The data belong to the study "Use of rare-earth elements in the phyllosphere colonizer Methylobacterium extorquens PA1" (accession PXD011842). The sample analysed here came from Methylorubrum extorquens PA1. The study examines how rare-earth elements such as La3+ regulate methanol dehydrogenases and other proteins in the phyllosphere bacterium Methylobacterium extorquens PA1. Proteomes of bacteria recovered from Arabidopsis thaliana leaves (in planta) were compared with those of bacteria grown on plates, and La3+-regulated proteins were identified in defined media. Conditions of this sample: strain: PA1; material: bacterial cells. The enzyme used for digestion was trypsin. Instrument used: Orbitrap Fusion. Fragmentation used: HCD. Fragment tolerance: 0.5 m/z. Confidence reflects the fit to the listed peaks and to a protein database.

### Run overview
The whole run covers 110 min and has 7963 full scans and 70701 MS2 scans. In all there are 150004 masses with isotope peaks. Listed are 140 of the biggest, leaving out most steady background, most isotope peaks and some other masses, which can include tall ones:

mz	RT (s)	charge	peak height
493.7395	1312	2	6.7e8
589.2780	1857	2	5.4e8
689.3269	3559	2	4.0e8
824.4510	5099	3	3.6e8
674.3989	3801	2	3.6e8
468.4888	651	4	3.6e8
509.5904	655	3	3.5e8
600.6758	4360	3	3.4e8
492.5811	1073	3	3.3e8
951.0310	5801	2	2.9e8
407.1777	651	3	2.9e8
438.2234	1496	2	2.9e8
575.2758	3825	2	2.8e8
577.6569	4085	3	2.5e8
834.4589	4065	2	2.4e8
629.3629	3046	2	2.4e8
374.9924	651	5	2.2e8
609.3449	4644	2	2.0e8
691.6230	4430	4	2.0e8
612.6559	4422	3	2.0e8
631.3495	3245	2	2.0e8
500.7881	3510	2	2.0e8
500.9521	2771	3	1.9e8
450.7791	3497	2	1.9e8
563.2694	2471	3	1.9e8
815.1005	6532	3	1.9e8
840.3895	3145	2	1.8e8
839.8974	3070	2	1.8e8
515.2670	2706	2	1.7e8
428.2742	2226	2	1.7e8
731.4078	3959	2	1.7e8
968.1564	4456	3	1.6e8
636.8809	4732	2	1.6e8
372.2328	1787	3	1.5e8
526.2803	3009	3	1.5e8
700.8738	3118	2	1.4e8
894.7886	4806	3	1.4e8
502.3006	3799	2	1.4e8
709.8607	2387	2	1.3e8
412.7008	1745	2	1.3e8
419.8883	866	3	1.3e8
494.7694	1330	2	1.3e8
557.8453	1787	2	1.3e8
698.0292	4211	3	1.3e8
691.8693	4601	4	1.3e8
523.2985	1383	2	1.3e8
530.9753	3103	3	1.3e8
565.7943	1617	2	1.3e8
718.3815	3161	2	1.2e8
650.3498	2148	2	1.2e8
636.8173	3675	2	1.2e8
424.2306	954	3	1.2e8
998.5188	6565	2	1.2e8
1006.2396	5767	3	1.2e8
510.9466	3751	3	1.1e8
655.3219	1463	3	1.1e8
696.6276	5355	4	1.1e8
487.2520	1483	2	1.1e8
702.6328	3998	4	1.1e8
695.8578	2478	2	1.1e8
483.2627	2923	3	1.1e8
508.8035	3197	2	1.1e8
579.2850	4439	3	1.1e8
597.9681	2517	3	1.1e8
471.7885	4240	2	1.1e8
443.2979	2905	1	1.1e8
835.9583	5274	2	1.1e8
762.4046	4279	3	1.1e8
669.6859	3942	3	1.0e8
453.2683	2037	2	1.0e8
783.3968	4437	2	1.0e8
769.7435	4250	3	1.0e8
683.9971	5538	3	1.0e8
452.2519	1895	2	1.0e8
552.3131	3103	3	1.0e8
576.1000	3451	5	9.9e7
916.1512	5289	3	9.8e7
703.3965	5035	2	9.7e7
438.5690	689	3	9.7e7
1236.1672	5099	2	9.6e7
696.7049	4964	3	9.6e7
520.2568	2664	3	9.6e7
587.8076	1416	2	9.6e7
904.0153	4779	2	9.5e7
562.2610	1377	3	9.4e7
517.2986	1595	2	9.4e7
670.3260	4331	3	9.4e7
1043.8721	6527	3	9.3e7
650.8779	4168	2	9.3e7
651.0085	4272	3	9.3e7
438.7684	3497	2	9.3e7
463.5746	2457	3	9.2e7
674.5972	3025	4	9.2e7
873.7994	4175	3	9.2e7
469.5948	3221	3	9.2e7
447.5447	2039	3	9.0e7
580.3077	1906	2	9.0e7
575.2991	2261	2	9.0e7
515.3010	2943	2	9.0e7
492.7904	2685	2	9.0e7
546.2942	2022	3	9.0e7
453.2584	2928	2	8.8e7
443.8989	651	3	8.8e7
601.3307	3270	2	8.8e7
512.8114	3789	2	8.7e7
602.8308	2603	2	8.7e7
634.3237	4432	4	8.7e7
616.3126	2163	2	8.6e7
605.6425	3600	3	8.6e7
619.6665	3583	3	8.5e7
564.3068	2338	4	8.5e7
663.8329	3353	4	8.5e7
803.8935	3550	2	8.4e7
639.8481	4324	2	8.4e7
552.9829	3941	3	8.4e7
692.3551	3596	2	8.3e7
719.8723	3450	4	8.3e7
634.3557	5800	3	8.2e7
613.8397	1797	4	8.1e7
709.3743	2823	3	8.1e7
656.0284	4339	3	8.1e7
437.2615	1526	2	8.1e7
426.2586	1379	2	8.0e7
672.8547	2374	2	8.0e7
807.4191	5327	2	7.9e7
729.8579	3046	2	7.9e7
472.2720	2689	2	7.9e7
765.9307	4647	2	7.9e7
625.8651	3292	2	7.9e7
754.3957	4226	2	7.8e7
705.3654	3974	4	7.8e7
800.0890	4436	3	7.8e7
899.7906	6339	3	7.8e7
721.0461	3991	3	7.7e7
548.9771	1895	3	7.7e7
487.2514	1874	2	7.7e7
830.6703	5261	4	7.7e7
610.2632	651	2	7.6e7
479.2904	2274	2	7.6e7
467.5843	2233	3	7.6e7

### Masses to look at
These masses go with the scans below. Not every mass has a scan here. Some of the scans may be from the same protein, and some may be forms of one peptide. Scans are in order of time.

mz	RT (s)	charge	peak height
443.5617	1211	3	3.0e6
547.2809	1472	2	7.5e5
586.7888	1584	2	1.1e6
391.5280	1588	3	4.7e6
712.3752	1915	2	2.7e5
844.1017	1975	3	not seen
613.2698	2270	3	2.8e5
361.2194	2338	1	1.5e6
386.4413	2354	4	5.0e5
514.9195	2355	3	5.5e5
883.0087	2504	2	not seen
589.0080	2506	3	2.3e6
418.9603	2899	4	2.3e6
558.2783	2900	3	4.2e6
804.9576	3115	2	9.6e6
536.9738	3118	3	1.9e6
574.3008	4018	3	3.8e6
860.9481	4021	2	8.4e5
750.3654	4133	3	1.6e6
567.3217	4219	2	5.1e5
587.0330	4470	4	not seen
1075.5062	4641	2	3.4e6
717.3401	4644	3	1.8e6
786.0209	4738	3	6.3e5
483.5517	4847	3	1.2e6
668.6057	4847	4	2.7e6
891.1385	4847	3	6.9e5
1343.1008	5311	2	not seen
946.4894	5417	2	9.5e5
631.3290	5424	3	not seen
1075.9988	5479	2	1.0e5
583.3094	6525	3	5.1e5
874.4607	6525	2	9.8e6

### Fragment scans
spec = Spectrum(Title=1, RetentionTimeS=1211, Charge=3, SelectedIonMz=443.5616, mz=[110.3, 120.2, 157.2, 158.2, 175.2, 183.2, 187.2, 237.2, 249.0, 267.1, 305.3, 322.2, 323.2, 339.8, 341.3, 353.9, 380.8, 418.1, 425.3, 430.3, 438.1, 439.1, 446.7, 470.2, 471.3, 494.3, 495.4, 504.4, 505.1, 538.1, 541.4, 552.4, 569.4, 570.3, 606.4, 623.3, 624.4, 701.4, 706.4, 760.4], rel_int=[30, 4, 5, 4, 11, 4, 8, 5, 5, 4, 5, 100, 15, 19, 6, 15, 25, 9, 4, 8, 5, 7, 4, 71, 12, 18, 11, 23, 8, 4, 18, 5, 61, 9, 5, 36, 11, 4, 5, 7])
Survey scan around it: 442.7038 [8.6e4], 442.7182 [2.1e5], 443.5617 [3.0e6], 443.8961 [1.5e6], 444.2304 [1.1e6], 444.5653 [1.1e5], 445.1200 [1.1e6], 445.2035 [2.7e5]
Candidate: RIAEVHEGDFR (99%)
From: Sulfite reductase [NADPH] hemoprotein beta-component (cysI, A9W4X6, Methylorubrum extorquens)
Assigned peaks: 175.2 [y1 +R] | 322.2 [y2 +F] | 494.3 [y4 +GD] | 623.3 [y5 +E] | 760.4 [y6 +H] | 380.8 [y6++] | 430.3 [y7++ +V] | 341.3 [b3 +RIA] | 470.2 [b4 +E] | 569.4 [b5 +V] | 706.4 [b6 +H] | 353.9 [b6++] | 418.1 [b7++ +E] | 504.4 [b9++ +GD] | 157.2 [y1-H2O] | 305.3 [y2-NH3] | 541.4 [a5] | 110.3 [imm(H)] | 120.2 [imm(F)] | 471.3 [b4 M+1] | 570.3 [b5 M+1] | 624.4 [y5 M+1]

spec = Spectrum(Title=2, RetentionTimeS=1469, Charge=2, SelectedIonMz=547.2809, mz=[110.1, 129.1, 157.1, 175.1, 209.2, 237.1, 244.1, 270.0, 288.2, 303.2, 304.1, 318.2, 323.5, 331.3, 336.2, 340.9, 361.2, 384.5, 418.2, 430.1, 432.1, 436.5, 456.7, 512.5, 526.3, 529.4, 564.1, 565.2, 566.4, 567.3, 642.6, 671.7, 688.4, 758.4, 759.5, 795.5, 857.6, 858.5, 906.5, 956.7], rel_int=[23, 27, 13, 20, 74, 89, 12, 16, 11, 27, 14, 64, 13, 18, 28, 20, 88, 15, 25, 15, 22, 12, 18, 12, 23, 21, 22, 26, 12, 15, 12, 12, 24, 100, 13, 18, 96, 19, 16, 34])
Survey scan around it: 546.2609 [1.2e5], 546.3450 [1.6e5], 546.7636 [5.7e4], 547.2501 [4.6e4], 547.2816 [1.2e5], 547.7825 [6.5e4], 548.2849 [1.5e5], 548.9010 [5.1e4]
Candidate: HVVPQDGWR (99%)
From: Metallo-beta-lactamase domain-containing protein (BK022_01280, A0A1S1PDW5, Methylorubrum extorquens)
Assigned peaks: 175.1 [y1 +R] | 361.2 [y2 +W] | 418.2 [y3 +G] | 331.3 [y5++ +QD] | 758.4 [y6 +P] | 857.6 [y7 +V] | 956.7 [y8 +V] | 237.1 [b2 +HV] | 336.2 [b3 +V] | 157.1 [y1-H2O] | 318.2 [b3-H2O] | 209.2 [a2] | 759.5 [y6 M+1] | 858.5 [y7 M+1]

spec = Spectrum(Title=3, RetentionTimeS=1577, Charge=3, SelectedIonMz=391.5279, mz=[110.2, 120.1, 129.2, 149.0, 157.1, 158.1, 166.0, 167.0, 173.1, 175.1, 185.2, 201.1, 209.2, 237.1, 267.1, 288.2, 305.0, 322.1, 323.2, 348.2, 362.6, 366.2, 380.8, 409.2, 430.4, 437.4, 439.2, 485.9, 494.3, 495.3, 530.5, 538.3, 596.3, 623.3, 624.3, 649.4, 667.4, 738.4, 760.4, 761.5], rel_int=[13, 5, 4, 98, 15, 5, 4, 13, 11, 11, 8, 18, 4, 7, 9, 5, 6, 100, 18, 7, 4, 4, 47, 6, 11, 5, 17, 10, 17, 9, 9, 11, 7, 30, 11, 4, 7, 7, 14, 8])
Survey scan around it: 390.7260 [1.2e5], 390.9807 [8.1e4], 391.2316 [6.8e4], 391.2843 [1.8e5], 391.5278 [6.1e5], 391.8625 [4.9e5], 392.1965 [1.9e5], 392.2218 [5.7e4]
Compared with scan 1, this peptide measures about 156.10 Da lighter. Recurring here: scan 1's y1, y2, y4, y5, y6, y6++ and y7++. Shifted by that mass: scan 1's b3 to 185.2 (b2 here).
Candidate: IAEVHEGDFR (99%)
From: Sulfite reductase [NADPH] hemoprotein beta-component (cysI, A9W4X6, Methylorubrum extorquens)
Assigned peaks: 175.1 [y1 +R] | 322.1 [y2 +F] | 437.4 [y3 +D] | 494.3 [y4 +G] | 623.3 [y5 +E] | 760.4 [y6 +H] | 380.8 [y6++] | 430.4 [y7++ +V] | 530.5 [y9++ +AE] | 185.2 [b2 +IA] | 485.9 [y8-H2O++] | 157.1 [a2 or y1-H2O] | 110.2 [imm(H)] | 120.1 [imm(F)] | 624.3 [y5 M+1] | 761.5 [y6 M+1]

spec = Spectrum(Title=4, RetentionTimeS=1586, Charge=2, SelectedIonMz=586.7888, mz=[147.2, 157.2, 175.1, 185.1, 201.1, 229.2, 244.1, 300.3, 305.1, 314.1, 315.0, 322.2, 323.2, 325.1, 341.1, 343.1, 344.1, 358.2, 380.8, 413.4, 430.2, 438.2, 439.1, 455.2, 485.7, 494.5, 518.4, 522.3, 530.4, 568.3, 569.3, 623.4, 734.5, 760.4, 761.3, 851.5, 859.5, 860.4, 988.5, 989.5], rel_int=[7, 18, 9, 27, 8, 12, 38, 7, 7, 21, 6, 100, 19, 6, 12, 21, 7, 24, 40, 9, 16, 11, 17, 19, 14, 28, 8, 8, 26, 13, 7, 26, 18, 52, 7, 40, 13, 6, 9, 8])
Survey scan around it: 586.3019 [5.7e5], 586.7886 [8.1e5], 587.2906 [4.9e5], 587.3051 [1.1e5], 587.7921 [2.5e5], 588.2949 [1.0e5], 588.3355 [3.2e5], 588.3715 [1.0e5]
The same neutral mass as scan 3, in a different charge state and at about the same time. The peaks in common include scan 3's b2, y1, y2, y5, y6, y6++, y7++ and y9++.
Candidate: IAEVHEGDFR (99%)
From: Sulfite reductase [NADPH] hemoprotein beta-component (cysI, A9W4X6, Methylorubrum extorquens)
Assigned peaks: 175.1 [y1 +R] | 322.2 [y2 +F] | 623.4 [y5 +EGD] | 760.4 [y6 +H] | 380.8 [y6++] | 859.5 [y7 +V] | 430.2 [y7++] | 988.5 [y8 +E] | 530.4 [y9++ +A] | 185.1 [b2 +IA] | 314.1 [b3 +E] | 413.4 [b4 +V] | 851.5 [b8] | 305.1 [y2-NH3] | 522.3 [a5] | 157.2 [a2 or y1-H2O] | 761.3 [y6 M+1] | 860.4 [y7 M+1]

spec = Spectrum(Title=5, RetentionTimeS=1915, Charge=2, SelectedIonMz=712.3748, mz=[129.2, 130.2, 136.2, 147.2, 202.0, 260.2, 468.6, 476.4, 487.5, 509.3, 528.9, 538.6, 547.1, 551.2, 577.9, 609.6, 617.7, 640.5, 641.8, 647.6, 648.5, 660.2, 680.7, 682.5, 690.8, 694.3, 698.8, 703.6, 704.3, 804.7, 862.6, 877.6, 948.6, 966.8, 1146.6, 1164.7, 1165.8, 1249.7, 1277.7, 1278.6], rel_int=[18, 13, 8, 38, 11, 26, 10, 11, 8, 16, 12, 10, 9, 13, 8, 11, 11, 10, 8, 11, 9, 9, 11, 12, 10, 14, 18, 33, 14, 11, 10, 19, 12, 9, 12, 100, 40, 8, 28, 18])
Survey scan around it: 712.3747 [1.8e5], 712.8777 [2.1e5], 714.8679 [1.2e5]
Candidate: LYREDVTASEIK (99%)
From: Sulfite reductase [NADPH] hemoprotein beta-component (cysI, A9W4X6, Methylorubrum extorquens)
Assigned peaks: 147.2 [y1 +K] | 260.2 [y2 +I] | 476.4 [y4 +SE] | 648.5 [y6 +TA] | 862.6 [y8 +DV] | 877.6 [b7] | 948.6 [b8 +A] | 1164.7 [b10 +SE] | 1277.7 [b11 +I] | 129.2 [y1-H2O] | 487.5 [y9-H2O++] | 1146.6 [b10-H2O] | 1249.7 [a11] | 703.6 [precursor-H2O++] | 136.2 [imm(Y)] | 1165.8 [b10 M+1] | 1278.6 [b11 M+1]

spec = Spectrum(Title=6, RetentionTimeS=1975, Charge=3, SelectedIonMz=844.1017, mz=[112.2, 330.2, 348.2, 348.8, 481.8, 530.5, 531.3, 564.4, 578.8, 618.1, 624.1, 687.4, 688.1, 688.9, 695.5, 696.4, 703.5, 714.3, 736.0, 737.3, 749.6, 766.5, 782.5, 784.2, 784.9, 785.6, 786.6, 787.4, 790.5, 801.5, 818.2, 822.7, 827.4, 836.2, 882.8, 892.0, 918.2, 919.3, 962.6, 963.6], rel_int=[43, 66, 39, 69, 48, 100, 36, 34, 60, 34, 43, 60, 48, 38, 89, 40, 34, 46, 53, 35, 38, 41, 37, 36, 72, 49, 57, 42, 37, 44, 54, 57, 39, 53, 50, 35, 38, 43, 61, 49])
Candidate: IEHRPEEAPPPPVEGQAPPASPAR selected as M+1 (90%)
From: ATP-dependent DNA helicase RecG (recG, A0AAX3WGU7, Methylorubrum extorquens)
Assigned peaks: 695.5 [y7] | 766.5 [y8 +A] | 687.4 [y14++] | 736.0 [y15++ +P] | 784.9 [y16++ +P] | 962.6 [b8] | 481.8 [b8++] | 530.5 [b9++ +P] | 578.8 [b10++ +P] | 882.8 [b16++] | 918.2 [b17++ +A] | 696.4 [y7 M+1]

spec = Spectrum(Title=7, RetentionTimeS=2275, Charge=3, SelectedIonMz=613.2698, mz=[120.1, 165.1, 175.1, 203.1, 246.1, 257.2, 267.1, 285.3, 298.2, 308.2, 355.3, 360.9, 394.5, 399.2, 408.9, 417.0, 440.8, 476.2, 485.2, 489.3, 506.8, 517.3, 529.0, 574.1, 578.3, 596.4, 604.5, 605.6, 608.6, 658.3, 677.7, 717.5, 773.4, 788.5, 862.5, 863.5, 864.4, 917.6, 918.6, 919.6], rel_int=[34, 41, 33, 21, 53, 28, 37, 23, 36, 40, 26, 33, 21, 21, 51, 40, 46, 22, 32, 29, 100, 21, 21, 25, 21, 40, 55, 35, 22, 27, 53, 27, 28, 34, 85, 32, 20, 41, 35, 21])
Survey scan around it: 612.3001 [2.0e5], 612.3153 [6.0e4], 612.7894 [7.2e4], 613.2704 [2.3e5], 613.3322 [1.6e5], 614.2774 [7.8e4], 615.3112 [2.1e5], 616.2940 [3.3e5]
Candidate: HFEAPPHC[Carbamidomethyl]PMC[Carbamidomethyl]LDAR (99%)
From: Metallo-beta-lactamase domain-containing protein (BK022_01280, A0A1S1PDW5, Methylorubrum extorquens)
Assigned peaks: 175.1 [y1 +R] | 246.1 [y2 +A] | 862.5 [y7] | 677.7 [y11++] | 485.2 [b4] | 408.9 [b7++ +PPH] | 257.2 [a2] | 120.1 [imm(F)] | 863.5 [y7 M+1]

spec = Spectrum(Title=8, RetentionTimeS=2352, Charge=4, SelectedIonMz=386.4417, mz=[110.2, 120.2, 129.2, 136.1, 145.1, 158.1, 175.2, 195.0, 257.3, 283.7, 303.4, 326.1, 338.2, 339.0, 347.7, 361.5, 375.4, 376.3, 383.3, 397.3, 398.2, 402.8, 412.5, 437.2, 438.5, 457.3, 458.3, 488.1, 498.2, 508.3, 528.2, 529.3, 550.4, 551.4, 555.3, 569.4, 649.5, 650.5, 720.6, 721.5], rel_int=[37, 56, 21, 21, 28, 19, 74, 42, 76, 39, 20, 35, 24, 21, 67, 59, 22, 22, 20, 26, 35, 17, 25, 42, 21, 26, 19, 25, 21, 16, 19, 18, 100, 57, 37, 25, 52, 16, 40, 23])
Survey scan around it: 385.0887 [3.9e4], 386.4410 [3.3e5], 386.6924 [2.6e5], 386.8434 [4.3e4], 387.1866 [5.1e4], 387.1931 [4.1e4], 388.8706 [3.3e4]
Candidate: TAGHFDGHAVLFDR (99%)
From: Metallo-beta-lactamase domain-containing protein (BK022_01280, A0A1S1PDW5, Methylorubrum extorquens)
Assigned peaks: 175.2 [y1 +R] | 437.2 [y3 +FD] | 550.4 [y4 +L] | 649.5 [y5 +V] | 720.6 [y6 +A] | 412.5 [b8++] | 158.1 [y1-NH3] | 145.1 [a2] | 110.2 [imm(H)] | 120.2 [imm(F)] | 650.5 [y5 M+1]

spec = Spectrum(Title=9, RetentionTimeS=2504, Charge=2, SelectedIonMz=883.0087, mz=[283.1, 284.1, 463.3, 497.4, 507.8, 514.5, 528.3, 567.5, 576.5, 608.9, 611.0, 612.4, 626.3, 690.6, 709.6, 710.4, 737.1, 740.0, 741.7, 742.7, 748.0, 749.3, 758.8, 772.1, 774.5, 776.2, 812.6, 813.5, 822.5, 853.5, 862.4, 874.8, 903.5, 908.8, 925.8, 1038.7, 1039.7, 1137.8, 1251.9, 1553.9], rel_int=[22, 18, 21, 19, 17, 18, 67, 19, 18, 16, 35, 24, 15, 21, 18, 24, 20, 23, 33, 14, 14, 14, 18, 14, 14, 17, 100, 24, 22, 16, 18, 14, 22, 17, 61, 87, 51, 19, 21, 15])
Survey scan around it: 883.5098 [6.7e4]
Candidate: LTGNQNVIIANVPAGKR (99%)
From: Sulfite reductase [NADPH] hemoprotein beta-component (cysI, A9W4X6, Methylorubrum extorquens)
Assigned peaks: 528.3 [y5] | 741.7 [y7 +NV] | 812.6 [y8 +A] | 925.8 [y9 +I] | 463.3 [y9++] | 1038.7 [y10 +I] | 1137.8 [y11 +V] | 1251.9 [y12 +N] | 626.3 [y12++] | 690.6 [y13++ +Q] | 776.2 [y15++ +GN] | 514.5 [b5] | 497.4 [b5-NH3] | 709.6 [b7-H2O] | 710.4 [b7-NH3] | 822.5 [b8-H2O] | 742.7 [y7 M+1] | 813.5 [y8 M+1] | 1039.7 [y10 M+1]

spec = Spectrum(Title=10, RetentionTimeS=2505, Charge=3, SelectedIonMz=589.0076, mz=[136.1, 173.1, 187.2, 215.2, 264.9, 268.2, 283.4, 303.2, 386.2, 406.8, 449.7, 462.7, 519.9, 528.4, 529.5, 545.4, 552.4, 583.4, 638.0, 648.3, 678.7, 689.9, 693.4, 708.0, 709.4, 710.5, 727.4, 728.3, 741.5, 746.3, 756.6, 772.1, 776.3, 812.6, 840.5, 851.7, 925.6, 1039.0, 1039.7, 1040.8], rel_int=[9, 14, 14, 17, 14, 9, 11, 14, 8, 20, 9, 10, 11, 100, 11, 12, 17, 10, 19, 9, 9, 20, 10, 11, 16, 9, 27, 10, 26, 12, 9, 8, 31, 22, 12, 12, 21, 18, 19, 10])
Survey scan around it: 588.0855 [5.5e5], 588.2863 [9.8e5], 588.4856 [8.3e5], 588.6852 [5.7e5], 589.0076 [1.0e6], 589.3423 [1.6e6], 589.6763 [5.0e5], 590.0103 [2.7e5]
Same neutral mass as scan 9, at another charge and at about the same time. Recurring here: scan 9's y5, y7, y8, y9 and y15++.
Candidate: LTGNQNVIIANVPAGKR (99%)
From: Sulfite reductase [NADPH] hemoprotein beta-component (cysI, A9W4X6, Methylorubrum extorquens)
Assigned peaks: 303.2 [y2 +KR] | 528.4 [y5 +PAG] | 264.9 [y5++] | 741.5 [y7 +NV] | 812.6 [y8 +A] | 406.8 [y8++] | 925.6 [y9 +I] | 519.9 [y10++ +I] | 776.3 [y15++] | 215.2 [b2 +LT] | 386.2 [b4 +GN] | 727.4 [b7 +QNV] | 840.5 [b8 +I] | 709.4 [b7-H2O] | 187.2 [a2] | 583.4 [precursor-H2O+++] | 529.5 [y5 M+1] | 710.5 [b7-H2O M+1] | 728.3 [b7 M+1]

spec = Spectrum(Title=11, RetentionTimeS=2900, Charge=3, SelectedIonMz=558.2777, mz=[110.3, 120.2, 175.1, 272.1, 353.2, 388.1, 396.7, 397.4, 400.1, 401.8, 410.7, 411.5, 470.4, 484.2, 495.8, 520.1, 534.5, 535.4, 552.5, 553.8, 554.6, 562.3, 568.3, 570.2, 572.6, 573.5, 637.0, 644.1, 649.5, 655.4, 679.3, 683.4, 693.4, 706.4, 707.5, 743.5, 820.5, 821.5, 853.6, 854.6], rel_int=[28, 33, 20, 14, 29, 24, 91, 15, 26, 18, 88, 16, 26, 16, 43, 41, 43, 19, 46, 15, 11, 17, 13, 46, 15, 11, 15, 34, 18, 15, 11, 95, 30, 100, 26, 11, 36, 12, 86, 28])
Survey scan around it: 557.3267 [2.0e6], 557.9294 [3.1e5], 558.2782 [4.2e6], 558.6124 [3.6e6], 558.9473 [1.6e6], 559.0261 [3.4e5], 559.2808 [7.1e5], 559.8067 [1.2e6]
Candidate: DRQPGEHFGDFVIR (99%)
From: Sulfite reductase [NADPH] hemoprotein beta-component (cysI, A9W4X6, Methylorubrum extorquens)
Assigned peaks: 175.1 [y1 +R] | 534.5 [y4 +FVI] | 649.5 [y5 +D] | 706.4 [y6 +G] | 853.6 [y7 +F] | 495.8 [y8++ +H] | 520.1 [y13+++] | 272.1 [b2 +DR] | 400.1 [b3 +Q] | 683.4 [b6 +PGE] | 820.5 [b7 +H] | 410.7 [b7++] | 484.2 [b8++ +F] | 570.2 [b10++ +GD] | 644.1 [b11++ +F] | 693.4 [b12++ +V] | 401.8 [b7-H2O++] | 655.4 [a6] | 552.5 [precursor-H2O+++] | 110.3 [imm(H)] | 120.2 [imm(F)] | 535.4 [y4 M+1] | 707.5 [y6 M+1] | 821.5 [b7 M+1] | 854.6 [y7 M+1]

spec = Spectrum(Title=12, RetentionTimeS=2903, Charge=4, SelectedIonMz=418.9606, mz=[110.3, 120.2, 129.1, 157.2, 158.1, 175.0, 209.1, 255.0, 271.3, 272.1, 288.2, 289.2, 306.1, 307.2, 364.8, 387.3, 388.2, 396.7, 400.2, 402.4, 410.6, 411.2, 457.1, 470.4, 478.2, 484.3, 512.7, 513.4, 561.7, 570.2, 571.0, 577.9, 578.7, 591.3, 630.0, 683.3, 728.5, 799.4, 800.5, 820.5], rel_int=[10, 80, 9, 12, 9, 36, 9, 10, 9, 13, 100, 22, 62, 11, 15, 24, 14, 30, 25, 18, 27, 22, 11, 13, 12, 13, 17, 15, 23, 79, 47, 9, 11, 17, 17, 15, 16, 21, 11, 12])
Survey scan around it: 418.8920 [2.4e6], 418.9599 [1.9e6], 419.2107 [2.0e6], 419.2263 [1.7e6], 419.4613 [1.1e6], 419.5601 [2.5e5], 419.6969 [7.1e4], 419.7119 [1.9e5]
Same neutral mass as scan 11, in a different charge state and at about the same time. Shared peaks include scan 11's b2, b3, b6, b7, b7++, b8++, b10++ and y1.
Candidate: DRQPGEHFGDFVIR (99%)
From: Sulfite reductase [NADPH] hemoprotein beta-component (cysI, A9W4X6, Methylorubrum extorquens)
Assigned peaks: 175.0 [y1 +R] | 288.2 [y2 +I] | 387.3 [y3 +V] | 272.1 [b2 +DR] | 400.2 [b3 +Q] | 683.3 [b6 +PGE] | 820.5 [b7 +H] | 410.6 [b7++] | 484.3 [b8++ +F] | 512.7 [b9++ +G] | 570.2 [b10++ +D] | 120.2 [imm(F)]

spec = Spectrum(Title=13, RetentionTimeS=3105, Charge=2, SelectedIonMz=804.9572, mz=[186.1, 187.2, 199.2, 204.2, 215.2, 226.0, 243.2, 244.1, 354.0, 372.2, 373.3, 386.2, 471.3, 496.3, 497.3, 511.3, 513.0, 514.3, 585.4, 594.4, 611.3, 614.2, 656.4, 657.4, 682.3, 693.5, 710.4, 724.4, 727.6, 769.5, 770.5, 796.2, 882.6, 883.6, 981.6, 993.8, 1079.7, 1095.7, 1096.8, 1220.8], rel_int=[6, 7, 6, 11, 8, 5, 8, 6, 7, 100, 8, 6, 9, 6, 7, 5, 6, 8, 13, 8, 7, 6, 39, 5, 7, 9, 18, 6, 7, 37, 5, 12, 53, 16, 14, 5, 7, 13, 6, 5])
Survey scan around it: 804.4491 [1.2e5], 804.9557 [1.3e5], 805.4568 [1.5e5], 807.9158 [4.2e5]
Relative to scan 10, this peptide measures about 156.10 Da lighter. Recurring here: that scan's b2, b4 and b7. Shifted by that mass: scan 10's y5 to 372.2 (y4 here), y7 to 585.4 (y6 here), y8 to 656.4 (y7 here), y9 to 769.5 (y8 here).
Candidate: LTGNQNVIIANVPAGK (99%)
From: Sulfite reductase [NADPH] hemoprotein beta-component (cysI, A9W4X6, Methylorubrum extorquens)
Assigned peaks: 204.2 [y2 +GK] | 372.2 [y4 +PA] | 471.3 [y5 +V] | 585.4 [y6 +N] | 656.4 [y7 +A] | 769.5 [y8 +I] | 882.6 [y9 +I] | 981.6 [y10 +V] | 1095.7 [y11 +N] | 215.2 [b2 +LT] | 386.2 [b4 +GN] | 514.3 [b5 +Q] | 727.6 [b7 +NV] | 186.1 [y2-H2O] | 496.3 [b5-H2O] | 497.3 [b5-NH3] | 611.3 [b6-NH3] | 710.4 [b7-NH3] | 1220.8 [b12-NH3] | 796.2 [precursor-H2O++] | 373.3 [y4 M+1] | 657.4 [y7 M+1] | 770.5 [y8 M+1] | 883.6 [y9 M+1] | 1096.8 [y11 M+1]

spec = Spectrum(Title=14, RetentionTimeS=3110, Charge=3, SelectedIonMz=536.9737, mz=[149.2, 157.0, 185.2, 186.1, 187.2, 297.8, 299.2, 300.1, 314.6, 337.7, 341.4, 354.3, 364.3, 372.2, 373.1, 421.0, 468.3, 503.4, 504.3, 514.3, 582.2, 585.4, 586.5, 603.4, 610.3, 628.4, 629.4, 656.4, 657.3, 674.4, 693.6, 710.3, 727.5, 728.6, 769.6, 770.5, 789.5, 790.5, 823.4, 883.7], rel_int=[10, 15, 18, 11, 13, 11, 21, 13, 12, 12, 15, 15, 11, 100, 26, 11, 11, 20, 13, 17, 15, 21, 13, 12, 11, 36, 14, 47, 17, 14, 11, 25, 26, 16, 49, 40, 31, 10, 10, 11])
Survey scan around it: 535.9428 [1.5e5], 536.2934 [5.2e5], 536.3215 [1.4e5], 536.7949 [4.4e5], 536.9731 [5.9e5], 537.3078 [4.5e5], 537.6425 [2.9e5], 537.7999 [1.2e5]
The same neutral mass as scan 13, at another charge and at about the same time. Shared peaks include scan 13's b5, b7, y4, y6, y7 and y8.
Candidate: LTGNQNVIIANVPAGK (90%)
From: Sulfite reductase [NADPH] hemoprotein beta-component (cysI, A9W4X6, Methylorubrum extorquens)
Assigned peaks: 372.2 [y4] | 585.4 [y6 +NV] | 656.4 [y7 +A] | 769.6 [y8 +I] | 514.3 [b5] | 628.4 [b6 +N] | 727.5 [b7 +V] | 421.0 [b8++ +I] | 354.3 [y4-H2O] | 468.3 [b9-H2O++] | 610.3 [b6-H2O or b12-H2O++] | 373.1 [y4 M+1] | 629.4 [b6 M+1] | 657.3 [y7 M+1] | 728.6 [b7 M+1]

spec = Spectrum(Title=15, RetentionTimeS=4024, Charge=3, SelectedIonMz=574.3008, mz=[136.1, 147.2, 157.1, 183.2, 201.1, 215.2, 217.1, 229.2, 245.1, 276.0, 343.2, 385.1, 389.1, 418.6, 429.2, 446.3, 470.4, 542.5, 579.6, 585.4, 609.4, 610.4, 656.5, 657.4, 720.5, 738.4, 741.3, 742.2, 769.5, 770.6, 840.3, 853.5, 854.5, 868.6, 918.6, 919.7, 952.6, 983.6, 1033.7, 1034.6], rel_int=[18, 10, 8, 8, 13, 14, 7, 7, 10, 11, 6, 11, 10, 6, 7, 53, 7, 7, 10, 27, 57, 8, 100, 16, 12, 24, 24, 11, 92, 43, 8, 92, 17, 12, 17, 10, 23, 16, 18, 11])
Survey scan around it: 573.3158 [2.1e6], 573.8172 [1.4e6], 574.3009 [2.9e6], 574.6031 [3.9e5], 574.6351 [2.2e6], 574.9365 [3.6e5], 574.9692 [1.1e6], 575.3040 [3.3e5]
Candidate: RAEIDALVDEYGLTR (99%)
From: Sulfite reductase [NADPH] hemoprotein beta-component (cysI, A9W4X6, Methylorubrum extorquens)
Assigned peaks: 446.3 [y4] | 609.4 [y5 +Y] | 738.4 [y6 +E] | 853.5 [y7 +D] | 952.6 [y8 +V] | 470.4 [b4] | 585.4 [b5 +D] | 656.5 [b6 +A] | 769.5 [b7 +L] | 385.1 [b7++] | 868.6 [b8 +V] | 983.6 [b9 +D] | 157.1 [y1-H2O] | 720.5 [y6-H2O] | 136.1 [imm(Y)] | 610.4 [y5 M+1] | 657.4 [b6 M+1] | 770.6 [b7 M+1] | 854.5 [y7 M+1]

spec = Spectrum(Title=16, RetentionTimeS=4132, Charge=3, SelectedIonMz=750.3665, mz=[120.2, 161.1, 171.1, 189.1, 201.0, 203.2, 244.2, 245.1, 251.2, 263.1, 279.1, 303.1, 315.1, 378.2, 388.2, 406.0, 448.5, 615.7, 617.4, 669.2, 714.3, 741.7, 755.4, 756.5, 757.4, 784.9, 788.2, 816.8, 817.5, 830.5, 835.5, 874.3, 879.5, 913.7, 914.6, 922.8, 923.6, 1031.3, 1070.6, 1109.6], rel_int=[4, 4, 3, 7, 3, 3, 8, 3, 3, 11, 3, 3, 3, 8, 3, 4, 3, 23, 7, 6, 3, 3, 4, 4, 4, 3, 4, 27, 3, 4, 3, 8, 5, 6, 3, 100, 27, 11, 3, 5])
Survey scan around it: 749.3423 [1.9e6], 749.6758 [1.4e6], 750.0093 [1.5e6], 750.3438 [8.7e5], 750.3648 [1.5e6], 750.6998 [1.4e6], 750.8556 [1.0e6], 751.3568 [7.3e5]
Candidate: STGC[Carbamidomethyl]PN[Deamidated]GC[Carbamidomethyl]ARPFISEIGLVGR (40%)
From: Sulfite reductase [NADPH] hemoprotein beta-component (cysI, A9W4X6, Methylorubrum extorquens), if the peptide is right
Assigned peaks: 251.2 [y5++] | 830.5 [y8 +SEI] | 788.2 [y14++] | 816.8 [y15++ +G] | 874.3 [y16++ +N[Deamidated]] | 922.8 [y17++ +P] | 615.7 [y17+++] | 1031.3 [y19++ +GC[Carbamidomethyl]] | 189.1 [b2 +ST] | 406.0 [b4 +GC[Carbamidomethyl]] | 171.1 [b2-H2O] | 388.2 [b4-H2O] | 161.1 [a2] | 378.2 [a4] | 120.2 [imm(F)]

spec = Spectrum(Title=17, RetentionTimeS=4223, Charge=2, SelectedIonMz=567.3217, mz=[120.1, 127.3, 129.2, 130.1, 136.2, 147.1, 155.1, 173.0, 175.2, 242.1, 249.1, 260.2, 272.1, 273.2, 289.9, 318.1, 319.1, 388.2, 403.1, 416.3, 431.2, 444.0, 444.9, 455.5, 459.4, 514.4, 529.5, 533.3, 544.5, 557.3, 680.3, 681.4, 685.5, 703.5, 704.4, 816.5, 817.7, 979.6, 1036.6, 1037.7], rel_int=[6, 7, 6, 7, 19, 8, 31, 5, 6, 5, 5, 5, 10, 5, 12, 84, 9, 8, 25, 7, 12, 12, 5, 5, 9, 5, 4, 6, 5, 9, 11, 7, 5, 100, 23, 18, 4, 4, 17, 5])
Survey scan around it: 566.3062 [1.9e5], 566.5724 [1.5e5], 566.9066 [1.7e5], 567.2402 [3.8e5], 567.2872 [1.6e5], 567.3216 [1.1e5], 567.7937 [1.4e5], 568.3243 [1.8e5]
Candidate: PGYLPFAGALK (99%)
From: Metallo-beta-lactamase domain-containing protein (BK022_01280, A0A1S1PDW5, Methylorubrum extorquens)
Assigned peaks: 147.1 [y1 +K] | 260.2 [y2 +L] | 388.2 [y4 +GA] | 459.4 [y5 +A] | 703.5 [y7 +PF] | 816.5 [y8 +L] | 979.6 [y9 +Y] | 1036.6 [y10 +G] | 155.1 [b2 +PG] | 318.1 [b3 +Y] | 431.2 [b4 +L] | 129.2 [y1-H2O] | 130.1 [y1-NH3] | 685.5 [y7-H2O] | 127.3 [a2] | 120.1 [imm(F)] | 136.2 [imm(Y)] | 704.4 [y7 M+1] | 817.7 [y8 M+1] | 1037.7 [y10 M+1]

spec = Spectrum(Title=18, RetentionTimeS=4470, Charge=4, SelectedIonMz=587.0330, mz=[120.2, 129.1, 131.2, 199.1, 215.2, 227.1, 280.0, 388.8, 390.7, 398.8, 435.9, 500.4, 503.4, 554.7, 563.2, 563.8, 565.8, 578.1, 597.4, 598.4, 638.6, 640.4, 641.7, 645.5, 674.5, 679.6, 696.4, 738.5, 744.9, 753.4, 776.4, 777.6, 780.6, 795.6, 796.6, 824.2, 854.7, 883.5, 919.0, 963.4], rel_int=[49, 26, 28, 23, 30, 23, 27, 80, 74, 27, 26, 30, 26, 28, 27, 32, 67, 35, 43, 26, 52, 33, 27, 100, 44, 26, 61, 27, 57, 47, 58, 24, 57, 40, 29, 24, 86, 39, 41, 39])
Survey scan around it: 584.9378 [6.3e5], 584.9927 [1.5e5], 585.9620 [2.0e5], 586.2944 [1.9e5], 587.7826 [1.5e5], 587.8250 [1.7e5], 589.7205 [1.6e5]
Candidate: IC[Carbamidomethyl]FC[Carbamidomethyl]GDALKFELDPNDFRK (90%)
From: Metallo-beta-lactamase domain-containing protein (BK022_01280, A0A1S1PDW5, Methylorubrum extorquens)
Assigned peaks: 679.6 [y5] | 776.4 [y6 +P] | 388.8 [y6++] | 854.7 [y14++] | 963.4 [y16++ +C[Carbamidomethyl]G] | 744.9 [y18+++ +C[Carbamidomethyl]F] | 753.4 [b6] | 129.1 [y1-H2O] | 563.2 [b4-H2O] | 120.2 [imm(F)] | 777.6 [y6 M+1]

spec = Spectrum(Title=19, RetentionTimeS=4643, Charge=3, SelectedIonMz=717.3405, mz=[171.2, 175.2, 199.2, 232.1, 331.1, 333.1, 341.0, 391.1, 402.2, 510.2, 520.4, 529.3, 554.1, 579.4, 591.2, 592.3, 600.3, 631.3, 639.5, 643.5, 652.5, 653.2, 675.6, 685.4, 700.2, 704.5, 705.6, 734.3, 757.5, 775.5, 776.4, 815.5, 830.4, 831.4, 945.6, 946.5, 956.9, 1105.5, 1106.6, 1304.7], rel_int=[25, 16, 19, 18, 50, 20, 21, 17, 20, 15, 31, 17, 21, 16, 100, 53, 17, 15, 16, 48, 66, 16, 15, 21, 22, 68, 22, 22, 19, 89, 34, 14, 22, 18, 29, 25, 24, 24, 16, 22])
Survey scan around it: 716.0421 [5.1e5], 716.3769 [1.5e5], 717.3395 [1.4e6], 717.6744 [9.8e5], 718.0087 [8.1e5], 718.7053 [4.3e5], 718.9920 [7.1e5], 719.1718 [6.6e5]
Candidate: NSMAC[Carbamidomethyl]VALPTC[Carbamidomethyl]GLALAESER (99%)
From: Sulfite reductase [NADPH] hemoprotein beta-component (cysI, A9W4X6, Methylorubrum extorquens)
Assigned peaks: 175.2 [y1 +R] | 391.1 [y3 +SE] | 520.4 [y4 +E] | 591.2 [y5 +A] | 704.5 [y6 +L] | 775.5 [y7 +A] | 945.6 [y9 +GL] | 1105.5 [y10 +C[Carbamidomethyl]] | 652.5 [y12++ +PT] | 333.1 [b3 +NSM] | 734.3 [b7] | 757.5 [y7-H2O] | 643.5 [y12-H2O++] | 830.4 [b8-NH3] | 705.6 [y6 M+1] | 776.4 [y7 M+1] | 1106.6 [y10 M+1]

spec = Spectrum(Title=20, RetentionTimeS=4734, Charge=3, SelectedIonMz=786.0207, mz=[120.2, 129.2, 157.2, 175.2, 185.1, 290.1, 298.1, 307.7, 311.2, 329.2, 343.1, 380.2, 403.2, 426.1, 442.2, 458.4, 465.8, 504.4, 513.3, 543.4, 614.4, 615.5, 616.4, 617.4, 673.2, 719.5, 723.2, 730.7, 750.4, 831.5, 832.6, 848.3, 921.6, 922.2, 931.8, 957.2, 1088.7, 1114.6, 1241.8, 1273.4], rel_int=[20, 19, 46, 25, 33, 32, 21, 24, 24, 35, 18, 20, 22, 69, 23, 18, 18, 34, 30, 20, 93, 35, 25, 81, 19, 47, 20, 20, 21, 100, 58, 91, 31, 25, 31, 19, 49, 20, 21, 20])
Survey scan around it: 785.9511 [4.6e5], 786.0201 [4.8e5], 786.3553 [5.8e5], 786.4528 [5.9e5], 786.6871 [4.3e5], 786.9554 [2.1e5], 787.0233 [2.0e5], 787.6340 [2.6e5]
Candidate: EAQDAFPC[Carbamidomethyl]HWEELEPGVWR (99%)
From: Metallo-beta-lactamase domain-containing protein (BK022_01280, A0A1S1PDW5, Methylorubrum extorquens)
Assigned peaks: 175.2 [y1 +R] | 614.4 [y5] | 307.7 [y5++] | 1114.6 [y9] | 719.5 [y11++ +HW] | 848.3 [y13++ +PC[Carbamidomethyl]] | 921.6 [y14++ +F] | 957.2 [y15++ +A] | 329.2 [b3 +EAQ] | 380.2 [b7++] | 157.2 [y1-H2O] | 442.2 [y3-H2O] | 311.2 [b3-H2O] | 120.2 [imm(F)] | 615.5 [y5 M+1]

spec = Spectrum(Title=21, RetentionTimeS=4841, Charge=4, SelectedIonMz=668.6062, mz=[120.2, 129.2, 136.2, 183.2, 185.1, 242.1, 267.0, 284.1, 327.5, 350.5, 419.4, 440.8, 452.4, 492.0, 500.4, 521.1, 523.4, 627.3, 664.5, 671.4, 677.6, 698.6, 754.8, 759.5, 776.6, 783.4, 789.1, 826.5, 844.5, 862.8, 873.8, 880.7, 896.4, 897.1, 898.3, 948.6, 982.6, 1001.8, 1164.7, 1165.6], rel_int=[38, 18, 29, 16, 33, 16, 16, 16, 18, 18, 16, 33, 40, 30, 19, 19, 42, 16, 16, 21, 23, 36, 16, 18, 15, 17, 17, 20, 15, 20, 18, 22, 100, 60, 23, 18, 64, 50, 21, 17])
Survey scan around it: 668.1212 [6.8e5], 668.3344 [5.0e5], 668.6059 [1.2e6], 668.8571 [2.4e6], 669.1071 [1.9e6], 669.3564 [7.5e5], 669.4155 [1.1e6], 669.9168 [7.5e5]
Candidate: LYREDVTASEIKGTLDPLFAAYAK (90%)
From: Sulfite reductase [NADPH] hemoprotein beta-component (cysI, A9W4X6, Methylorubrum extorquens)
Assigned peaks: 452.4 [y4] | 523.4 [y5 +A] | 880.7 [y8 +PLF] | 440.8 [y8++] | 754.8 [y14++] | 862.8 [y16++ +SE] | 677.6 [b5] | 776.6 [b6 +V] | 1164.7 [b10] | 896.4 [b16++] | 1001.8 [b18++ +PL] | 129.2 [y1-H2O] | 759.5 [b6-NH3] | 948.6 [b8 or y18++] | 664.5 [precursor-H2O++++] | 120.2 [imm(F)] | 136.2 [imm(Y)] | 1165.6 [b10 M+1]

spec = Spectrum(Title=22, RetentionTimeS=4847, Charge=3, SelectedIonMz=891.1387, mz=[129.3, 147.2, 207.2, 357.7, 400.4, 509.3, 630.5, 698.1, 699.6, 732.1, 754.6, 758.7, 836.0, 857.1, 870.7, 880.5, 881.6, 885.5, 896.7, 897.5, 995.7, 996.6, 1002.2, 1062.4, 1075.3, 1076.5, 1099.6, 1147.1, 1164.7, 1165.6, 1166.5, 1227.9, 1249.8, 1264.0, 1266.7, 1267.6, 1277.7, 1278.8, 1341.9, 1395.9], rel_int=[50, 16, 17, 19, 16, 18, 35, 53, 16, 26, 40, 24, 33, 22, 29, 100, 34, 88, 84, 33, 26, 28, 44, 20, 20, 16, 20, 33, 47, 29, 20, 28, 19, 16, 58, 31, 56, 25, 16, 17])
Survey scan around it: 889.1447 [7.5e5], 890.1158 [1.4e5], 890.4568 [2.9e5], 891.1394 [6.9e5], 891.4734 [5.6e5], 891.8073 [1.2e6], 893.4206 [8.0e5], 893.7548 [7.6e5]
Same neutral mass as scan 21, at another charge and at about the same time. The peaks in common include scan 21's b10, b16++, y8 and y14++.
Candidate: LYREDVTASEIKGTLDPLFAAYAK (90%)
From: Sulfite reductase [NADPH] hemoprotein beta-component (cysI, A9W4X6, Methylorubrum extorquens)
Assigned peaks: 147.2 [y1 +K] | 880.5 [y8] | 995.7 [y9 +D] | 1266.7 [y12 +GTL] | 698.1 [y13++ +K] | 754.6 [y14++ +I] | 1164.7 [b10] | 1277.7 [b11 +I] | 732.1 [b13++ +KG] | 896.7 [b16++ +TLD] | 630.5 [b17+++ +P] | 1075.3 [b19++ +LF] | 1227.9 [b22++ +AAY] | 129.3 [y1-H2O] | 1249.8 [a11 or y12-NH3] | 885.5 [precursor-H2O+++] | 881.6 [y8 M+1] | 1165.6 [b10 M+1] | 1267.6 [y12 M+1] | 1278.8 [b11 M+1]

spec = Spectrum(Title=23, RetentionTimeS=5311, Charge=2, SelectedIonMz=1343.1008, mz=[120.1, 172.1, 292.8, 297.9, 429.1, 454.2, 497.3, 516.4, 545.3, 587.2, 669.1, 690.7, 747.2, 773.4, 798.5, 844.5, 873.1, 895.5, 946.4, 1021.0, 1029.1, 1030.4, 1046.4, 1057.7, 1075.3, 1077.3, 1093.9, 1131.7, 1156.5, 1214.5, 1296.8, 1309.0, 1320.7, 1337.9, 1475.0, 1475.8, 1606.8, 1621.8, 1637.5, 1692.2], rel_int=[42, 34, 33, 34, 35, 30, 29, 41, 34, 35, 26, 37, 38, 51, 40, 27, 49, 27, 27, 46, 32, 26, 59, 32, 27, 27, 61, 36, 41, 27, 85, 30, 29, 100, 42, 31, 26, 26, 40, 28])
Candidate: TENGNMGFEAC[Carbamidomethyl]PVFSEAALDQIER (90%)
From: Metallo-beta-lactamase domain-containing protein (BK022_01280, A0A1S1PDW5, Methylorubrum extorquens)
Assigned peaks: 545.3 [y4] | 773.4 [y6 +LD] | 844.5 [y7 +A] | 1131.7 [y10 +SEA] | 1475.0 [y13 +PVF] | 516.4 [b5] | 120.1 [imm(F)] | 1475.8 [y13 M+1]

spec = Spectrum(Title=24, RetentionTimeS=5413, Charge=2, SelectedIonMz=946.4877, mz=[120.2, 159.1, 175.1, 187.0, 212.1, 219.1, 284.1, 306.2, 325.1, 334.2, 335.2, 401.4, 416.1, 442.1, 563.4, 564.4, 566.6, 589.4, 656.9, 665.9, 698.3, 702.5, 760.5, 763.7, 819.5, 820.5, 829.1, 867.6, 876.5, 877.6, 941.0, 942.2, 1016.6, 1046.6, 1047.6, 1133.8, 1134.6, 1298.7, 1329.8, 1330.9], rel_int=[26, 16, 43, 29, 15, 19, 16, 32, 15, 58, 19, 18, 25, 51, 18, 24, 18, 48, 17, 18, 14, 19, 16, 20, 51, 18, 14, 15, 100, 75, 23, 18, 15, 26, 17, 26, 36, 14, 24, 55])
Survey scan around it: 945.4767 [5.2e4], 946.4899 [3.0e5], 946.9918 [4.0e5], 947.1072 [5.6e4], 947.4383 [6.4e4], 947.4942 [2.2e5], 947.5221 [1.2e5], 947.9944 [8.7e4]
Candidate: FWNDPVSGIGPSAYLIR (99%)
From: Metallo-beta-lactamase domain-containing protein (BK022_01280, A0A1S1PDW5, Methylorubrum extorquens)
Assigned peaks: 175.1 [y1 +R] | 401.4 [y3 +LI] | 564.4 [y4 +Y] | 819.5 [y7 +PSA] | 876.5 [y8 +G] | 1046.6 [y10 +GI] | 1133.8 [y11 +S] | 1329.8 [y13 +PV] | 665.9 [y13++] | 334.2 [b2 +FW] | 563.4 [b4 +ND] | 1016.6 [b9] | 306.2 [a2] | 159.1 [imm(W)] | 820.5 [y7 M+1] | 1047.6 [y10 M+1]

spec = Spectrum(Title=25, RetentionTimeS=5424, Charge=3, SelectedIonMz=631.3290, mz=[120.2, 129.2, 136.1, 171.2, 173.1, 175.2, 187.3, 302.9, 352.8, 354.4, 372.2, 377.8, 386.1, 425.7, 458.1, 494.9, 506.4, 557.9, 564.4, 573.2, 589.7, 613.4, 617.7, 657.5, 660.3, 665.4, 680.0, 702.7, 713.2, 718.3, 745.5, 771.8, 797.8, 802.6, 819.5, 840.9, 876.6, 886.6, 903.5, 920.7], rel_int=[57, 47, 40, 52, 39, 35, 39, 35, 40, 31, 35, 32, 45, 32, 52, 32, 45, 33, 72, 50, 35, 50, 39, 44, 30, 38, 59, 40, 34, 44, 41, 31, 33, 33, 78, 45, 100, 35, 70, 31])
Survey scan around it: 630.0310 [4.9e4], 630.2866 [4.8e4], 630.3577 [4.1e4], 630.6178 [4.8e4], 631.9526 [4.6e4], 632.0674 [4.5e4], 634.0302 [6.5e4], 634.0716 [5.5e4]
The same neutral mass as scan 24, in a different charge state and at about the same time. The peaks in common include that scan's y1, y4, y7 and y8.
Candidate: FWNDPVSGIGPSAYLIR (90%)
From: Metallo-beta-lactamase domain-containing protein (BK022_01280, A0A1S1PDW5, Methylorubrum extorquens)
Assigned peaks: 175.2 [y1 +R] | 564.4 [y4 +YLI] | 819.5 [y7 +PSA] | 876.6 [y8 +G] | 660.3 [b5] | 903.5 [b8 +VSG] | 120.2 [imm(F)] | 136.1 [imm(Y)]

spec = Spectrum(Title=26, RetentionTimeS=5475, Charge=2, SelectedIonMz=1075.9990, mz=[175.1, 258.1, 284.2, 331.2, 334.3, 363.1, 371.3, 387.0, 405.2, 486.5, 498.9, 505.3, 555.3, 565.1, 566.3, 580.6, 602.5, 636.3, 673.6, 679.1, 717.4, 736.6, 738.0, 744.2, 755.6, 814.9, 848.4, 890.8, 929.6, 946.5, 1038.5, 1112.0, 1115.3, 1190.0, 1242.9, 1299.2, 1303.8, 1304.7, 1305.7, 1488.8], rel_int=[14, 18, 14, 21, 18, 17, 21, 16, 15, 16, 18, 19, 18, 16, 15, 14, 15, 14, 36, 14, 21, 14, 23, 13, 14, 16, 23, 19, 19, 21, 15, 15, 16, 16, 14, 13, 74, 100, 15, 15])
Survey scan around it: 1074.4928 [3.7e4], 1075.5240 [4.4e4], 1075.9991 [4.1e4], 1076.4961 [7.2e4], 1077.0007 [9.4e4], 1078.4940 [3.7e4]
Candidate: N[Deamidated]SMAC[Carbamidomethyl]VALPTC[Carbamidomethyl]GLALAESER (60%)
From: Sulfite reductase [NADPH] hemoprotein beta-component (cysI, A9W4X6, Methylorubrum extorquens), if the peptide is right
Assigned peaks: 1303.8 [y12] | 334.3 [b3 +N[Deamidated]SM] | 405.2 [b4 +A] | 565.1 [b5 +C[Carbamidomethyl]] | 848.4 [b8 +VAL] | 717.4 [b7-H2O] | 636.3 [a6] | 175.1 [y1 or a2]

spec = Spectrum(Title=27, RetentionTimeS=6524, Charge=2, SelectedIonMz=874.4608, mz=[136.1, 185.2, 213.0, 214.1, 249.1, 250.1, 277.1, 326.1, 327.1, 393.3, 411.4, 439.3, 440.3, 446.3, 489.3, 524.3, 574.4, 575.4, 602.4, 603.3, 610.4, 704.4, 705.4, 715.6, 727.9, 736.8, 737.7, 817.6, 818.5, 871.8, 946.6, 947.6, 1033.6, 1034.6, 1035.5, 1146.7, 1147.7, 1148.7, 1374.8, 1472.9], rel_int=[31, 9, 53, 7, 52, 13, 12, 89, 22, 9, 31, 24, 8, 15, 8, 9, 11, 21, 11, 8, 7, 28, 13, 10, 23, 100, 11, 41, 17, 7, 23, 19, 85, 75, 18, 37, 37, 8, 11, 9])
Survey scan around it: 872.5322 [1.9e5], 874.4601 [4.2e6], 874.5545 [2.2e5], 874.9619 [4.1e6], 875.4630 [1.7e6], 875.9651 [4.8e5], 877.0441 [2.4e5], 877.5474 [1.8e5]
Candidate: YLPDLLSELEESLAR (99%)
From: Sulfite reductase [NADPH] hemoprotein beta-component (cysI, A9W4X6, Methylorubrum extorquens)
Assigned peaks: 446.3 [y4] | 575.4 [y5 +E] | 704.4 [y6 +E] | 817.6 [y7 +L] | 946.6 [y8 +E] | 1033.6 [y9 +S] | 1146.7 [y10 +L] | 1374.8 [y12 +DL] | 736.8 [y13++ +P] | 277.1 [b2 +YL] | 489.3 [b4 +PD] | 602.4 [b5 +L] | 715.6 [b6 +L] | 249.1 [a2] | 574.4 [a5] | 705.4 [y6 M+1] | 818.5 [y7 M+1]

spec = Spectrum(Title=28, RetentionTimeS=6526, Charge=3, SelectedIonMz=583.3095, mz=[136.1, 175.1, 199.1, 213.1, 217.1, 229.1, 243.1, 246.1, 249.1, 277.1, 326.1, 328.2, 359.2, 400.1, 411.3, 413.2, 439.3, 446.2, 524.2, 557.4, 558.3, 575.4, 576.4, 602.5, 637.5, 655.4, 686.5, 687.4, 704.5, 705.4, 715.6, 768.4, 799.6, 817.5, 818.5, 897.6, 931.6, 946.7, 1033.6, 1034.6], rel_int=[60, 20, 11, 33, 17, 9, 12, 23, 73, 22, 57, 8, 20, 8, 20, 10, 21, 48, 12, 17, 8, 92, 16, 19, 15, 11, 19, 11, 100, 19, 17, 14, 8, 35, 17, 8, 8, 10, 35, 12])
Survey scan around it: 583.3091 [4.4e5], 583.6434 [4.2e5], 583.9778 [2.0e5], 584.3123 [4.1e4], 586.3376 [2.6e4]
Same neutral mass as scan 27, at another charge and at about the same time. Shared peaks include scan 27's b5, b6, y4, y5, y6, y7, y8 and y9.
Candidate: YLPDLLSELEESLAR (99%)
From: Sulfite reductase [NADPH] hemoprotein beta-component (cysI, A9W4X6, Methylorubrum extorquens)
Assigned peaks: 175.1 [y1 +R] | 246.1 [y2 +A] | 359.2 [y3 +L] | 446.2 [y4 +S] | 575.4 [y5 +E] | 704.5 [y6 +E] | 817.5 [y7 +L] | 946.7 [y8 +E] | 1033.6 [y9 +S] | 277.1 [b2 +YL] | 602.5 [b5 +PDL] | 715.6 [b6 +L] | 931.6 [b8 +SE] | 229.1 [y2-NH3] | 557.4 [y5-H2O] | 400.1 [y7-H2O++] | 249.1 [a2] | 686.5 [b12-H2O++ or y6-H2O] | 136.1 [imm(Y)] | 558.3 [y5-H2O M+1] | 576.4 [y5 M+1] | 705.4 [y6 M+1] | 818.5 [y7 M+1] | 1034.6 [y9 M+1]

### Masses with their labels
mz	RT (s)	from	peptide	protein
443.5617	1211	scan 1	RIAEVHEGDFR	cysI
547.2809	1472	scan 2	HVVPQDGWR	Metallo-beta-lactamase domain-containing protein (A0A1S1PDW5)
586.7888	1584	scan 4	IAEVHEGDFR	cysI
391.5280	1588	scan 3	IAEVHEGDFR	cysI
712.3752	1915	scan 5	LYREDVTASEIK	cysI
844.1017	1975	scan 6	IEHRPEEAPPPPVEGQAPPASPAR selected as M+1	recG
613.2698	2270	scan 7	HFEAPPHC[Carbamidomethyl]PMC[Carbamidomethyl]LDAR	Metallo-beta-lactamase domain-containing protein (A0A1S1PDW5)
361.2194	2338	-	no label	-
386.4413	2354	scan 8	TAGHFDGHAVLFDR	Metallo-beta-lactamase domain-containing protein (A0A1S1PDW5)
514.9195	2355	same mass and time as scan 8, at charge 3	TAGHFDGHAVLFDR	Metallo-beta-lactamase domain-containing protein (A0A1S1PDW5)
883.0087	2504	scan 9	LTGNQNVIIANVPAGKR	cysI
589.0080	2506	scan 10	LTGNQNVIIANVPAGKR	cysI
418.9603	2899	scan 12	DRQPGEHFGDFVIR	cysI
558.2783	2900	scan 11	DRQPGEHFGDFVIR	cysI
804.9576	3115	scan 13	LTGNQNVIIANVPAGK	cysI
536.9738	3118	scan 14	LTGNQNVIIANVPAGK	cysI
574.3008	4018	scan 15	RAEIDALVDEYGLTR	cysI
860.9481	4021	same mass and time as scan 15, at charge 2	RAEIDALVDEYGLTR	cysI
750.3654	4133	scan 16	STGC[Carbamidomethyl]PN[Deamidated]GC[Carbamidomethyl]ARPFISEIGLVGR (only a guess)	cysI, if the peptide is right
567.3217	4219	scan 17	PGYLPFAGALK	Metallo-beta-lactamase domain-containing protein (A0A1S1PDW5)
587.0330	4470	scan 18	IC[Carbamidomethyl]FC[Carbamidomethyl]GDALKFELDPNDFRK	Metallo-beta-lactamase domain-containing protein (A0A1S1PDW5)
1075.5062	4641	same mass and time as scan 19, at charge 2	NSMAC[Carbamidomethyl]VALPTC[Carbamidomethyl]GLALAESER	cysI
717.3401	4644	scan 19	NSMAC[Carbamidomethyl]VALPTC[Carbamidomethyl]GLALAESER	cysI
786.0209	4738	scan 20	EAQDAFPC[Carbamidomethyl]HWEELEPGVWR	Metallo-beta-lactamase domain-containing protein (A0A1S1PDW5)
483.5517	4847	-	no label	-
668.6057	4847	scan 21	LYREDVTASEIKGTLDPLFAAYAK	cysI
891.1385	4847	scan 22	LYREDVTASEIKGTLDPLFAAYAK	cysI
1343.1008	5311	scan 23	TENGNMGFEAC[Carbamidomethyl]PVFSEAALDQIER	Metallo-beta-lactamase domain-containing protein (A0A1S1PDW5)
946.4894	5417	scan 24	FWNDPVSGIGPSAYLIR	Metallo-beta-lactamase domain-containing protein (A0A1S1PDW5)
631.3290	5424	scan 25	FWNDPVSGIGPSAYLIR	Metallo-beta-lactamase domain-containing protein (A0A1S1PDW5)
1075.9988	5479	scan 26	N[Deamidated]SMAC[Carbamidomethyl]VALPTC[Carbamidomethyl]GLALAESER (uncertain)	cysI, if the peptide is right
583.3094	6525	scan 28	YLPDLLSELEESLAR	cysI
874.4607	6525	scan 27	YLPDLLSELEESLAR	cysI

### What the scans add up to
- Scans 1, 3, 4, 5, 9, 10, 11, 12, 13, 14, 15, 19, 21, 22, 27 and 28: 10 peptides of Sulfite reductase [NADPH] hemoprotein beta-component (cysI, A9W4X6, Methylorubrum extorquens). These scans cover residues 416-457, 465-499 and 552-589 of its 612 residues. Scans 16 and 26 may belong here too.
- Scans 2, 7, 8, 17, 18, 20, 23, 24 and 25: 8 peptides of Metallo-beta-lactamase domain-containing protein (BK022_01280, A0A1S1PDW5, Methylorubrum extorquens). These scans cover residues 2-12, 27-50, 56-115, 178-191 and 195-213 of its 290 residues.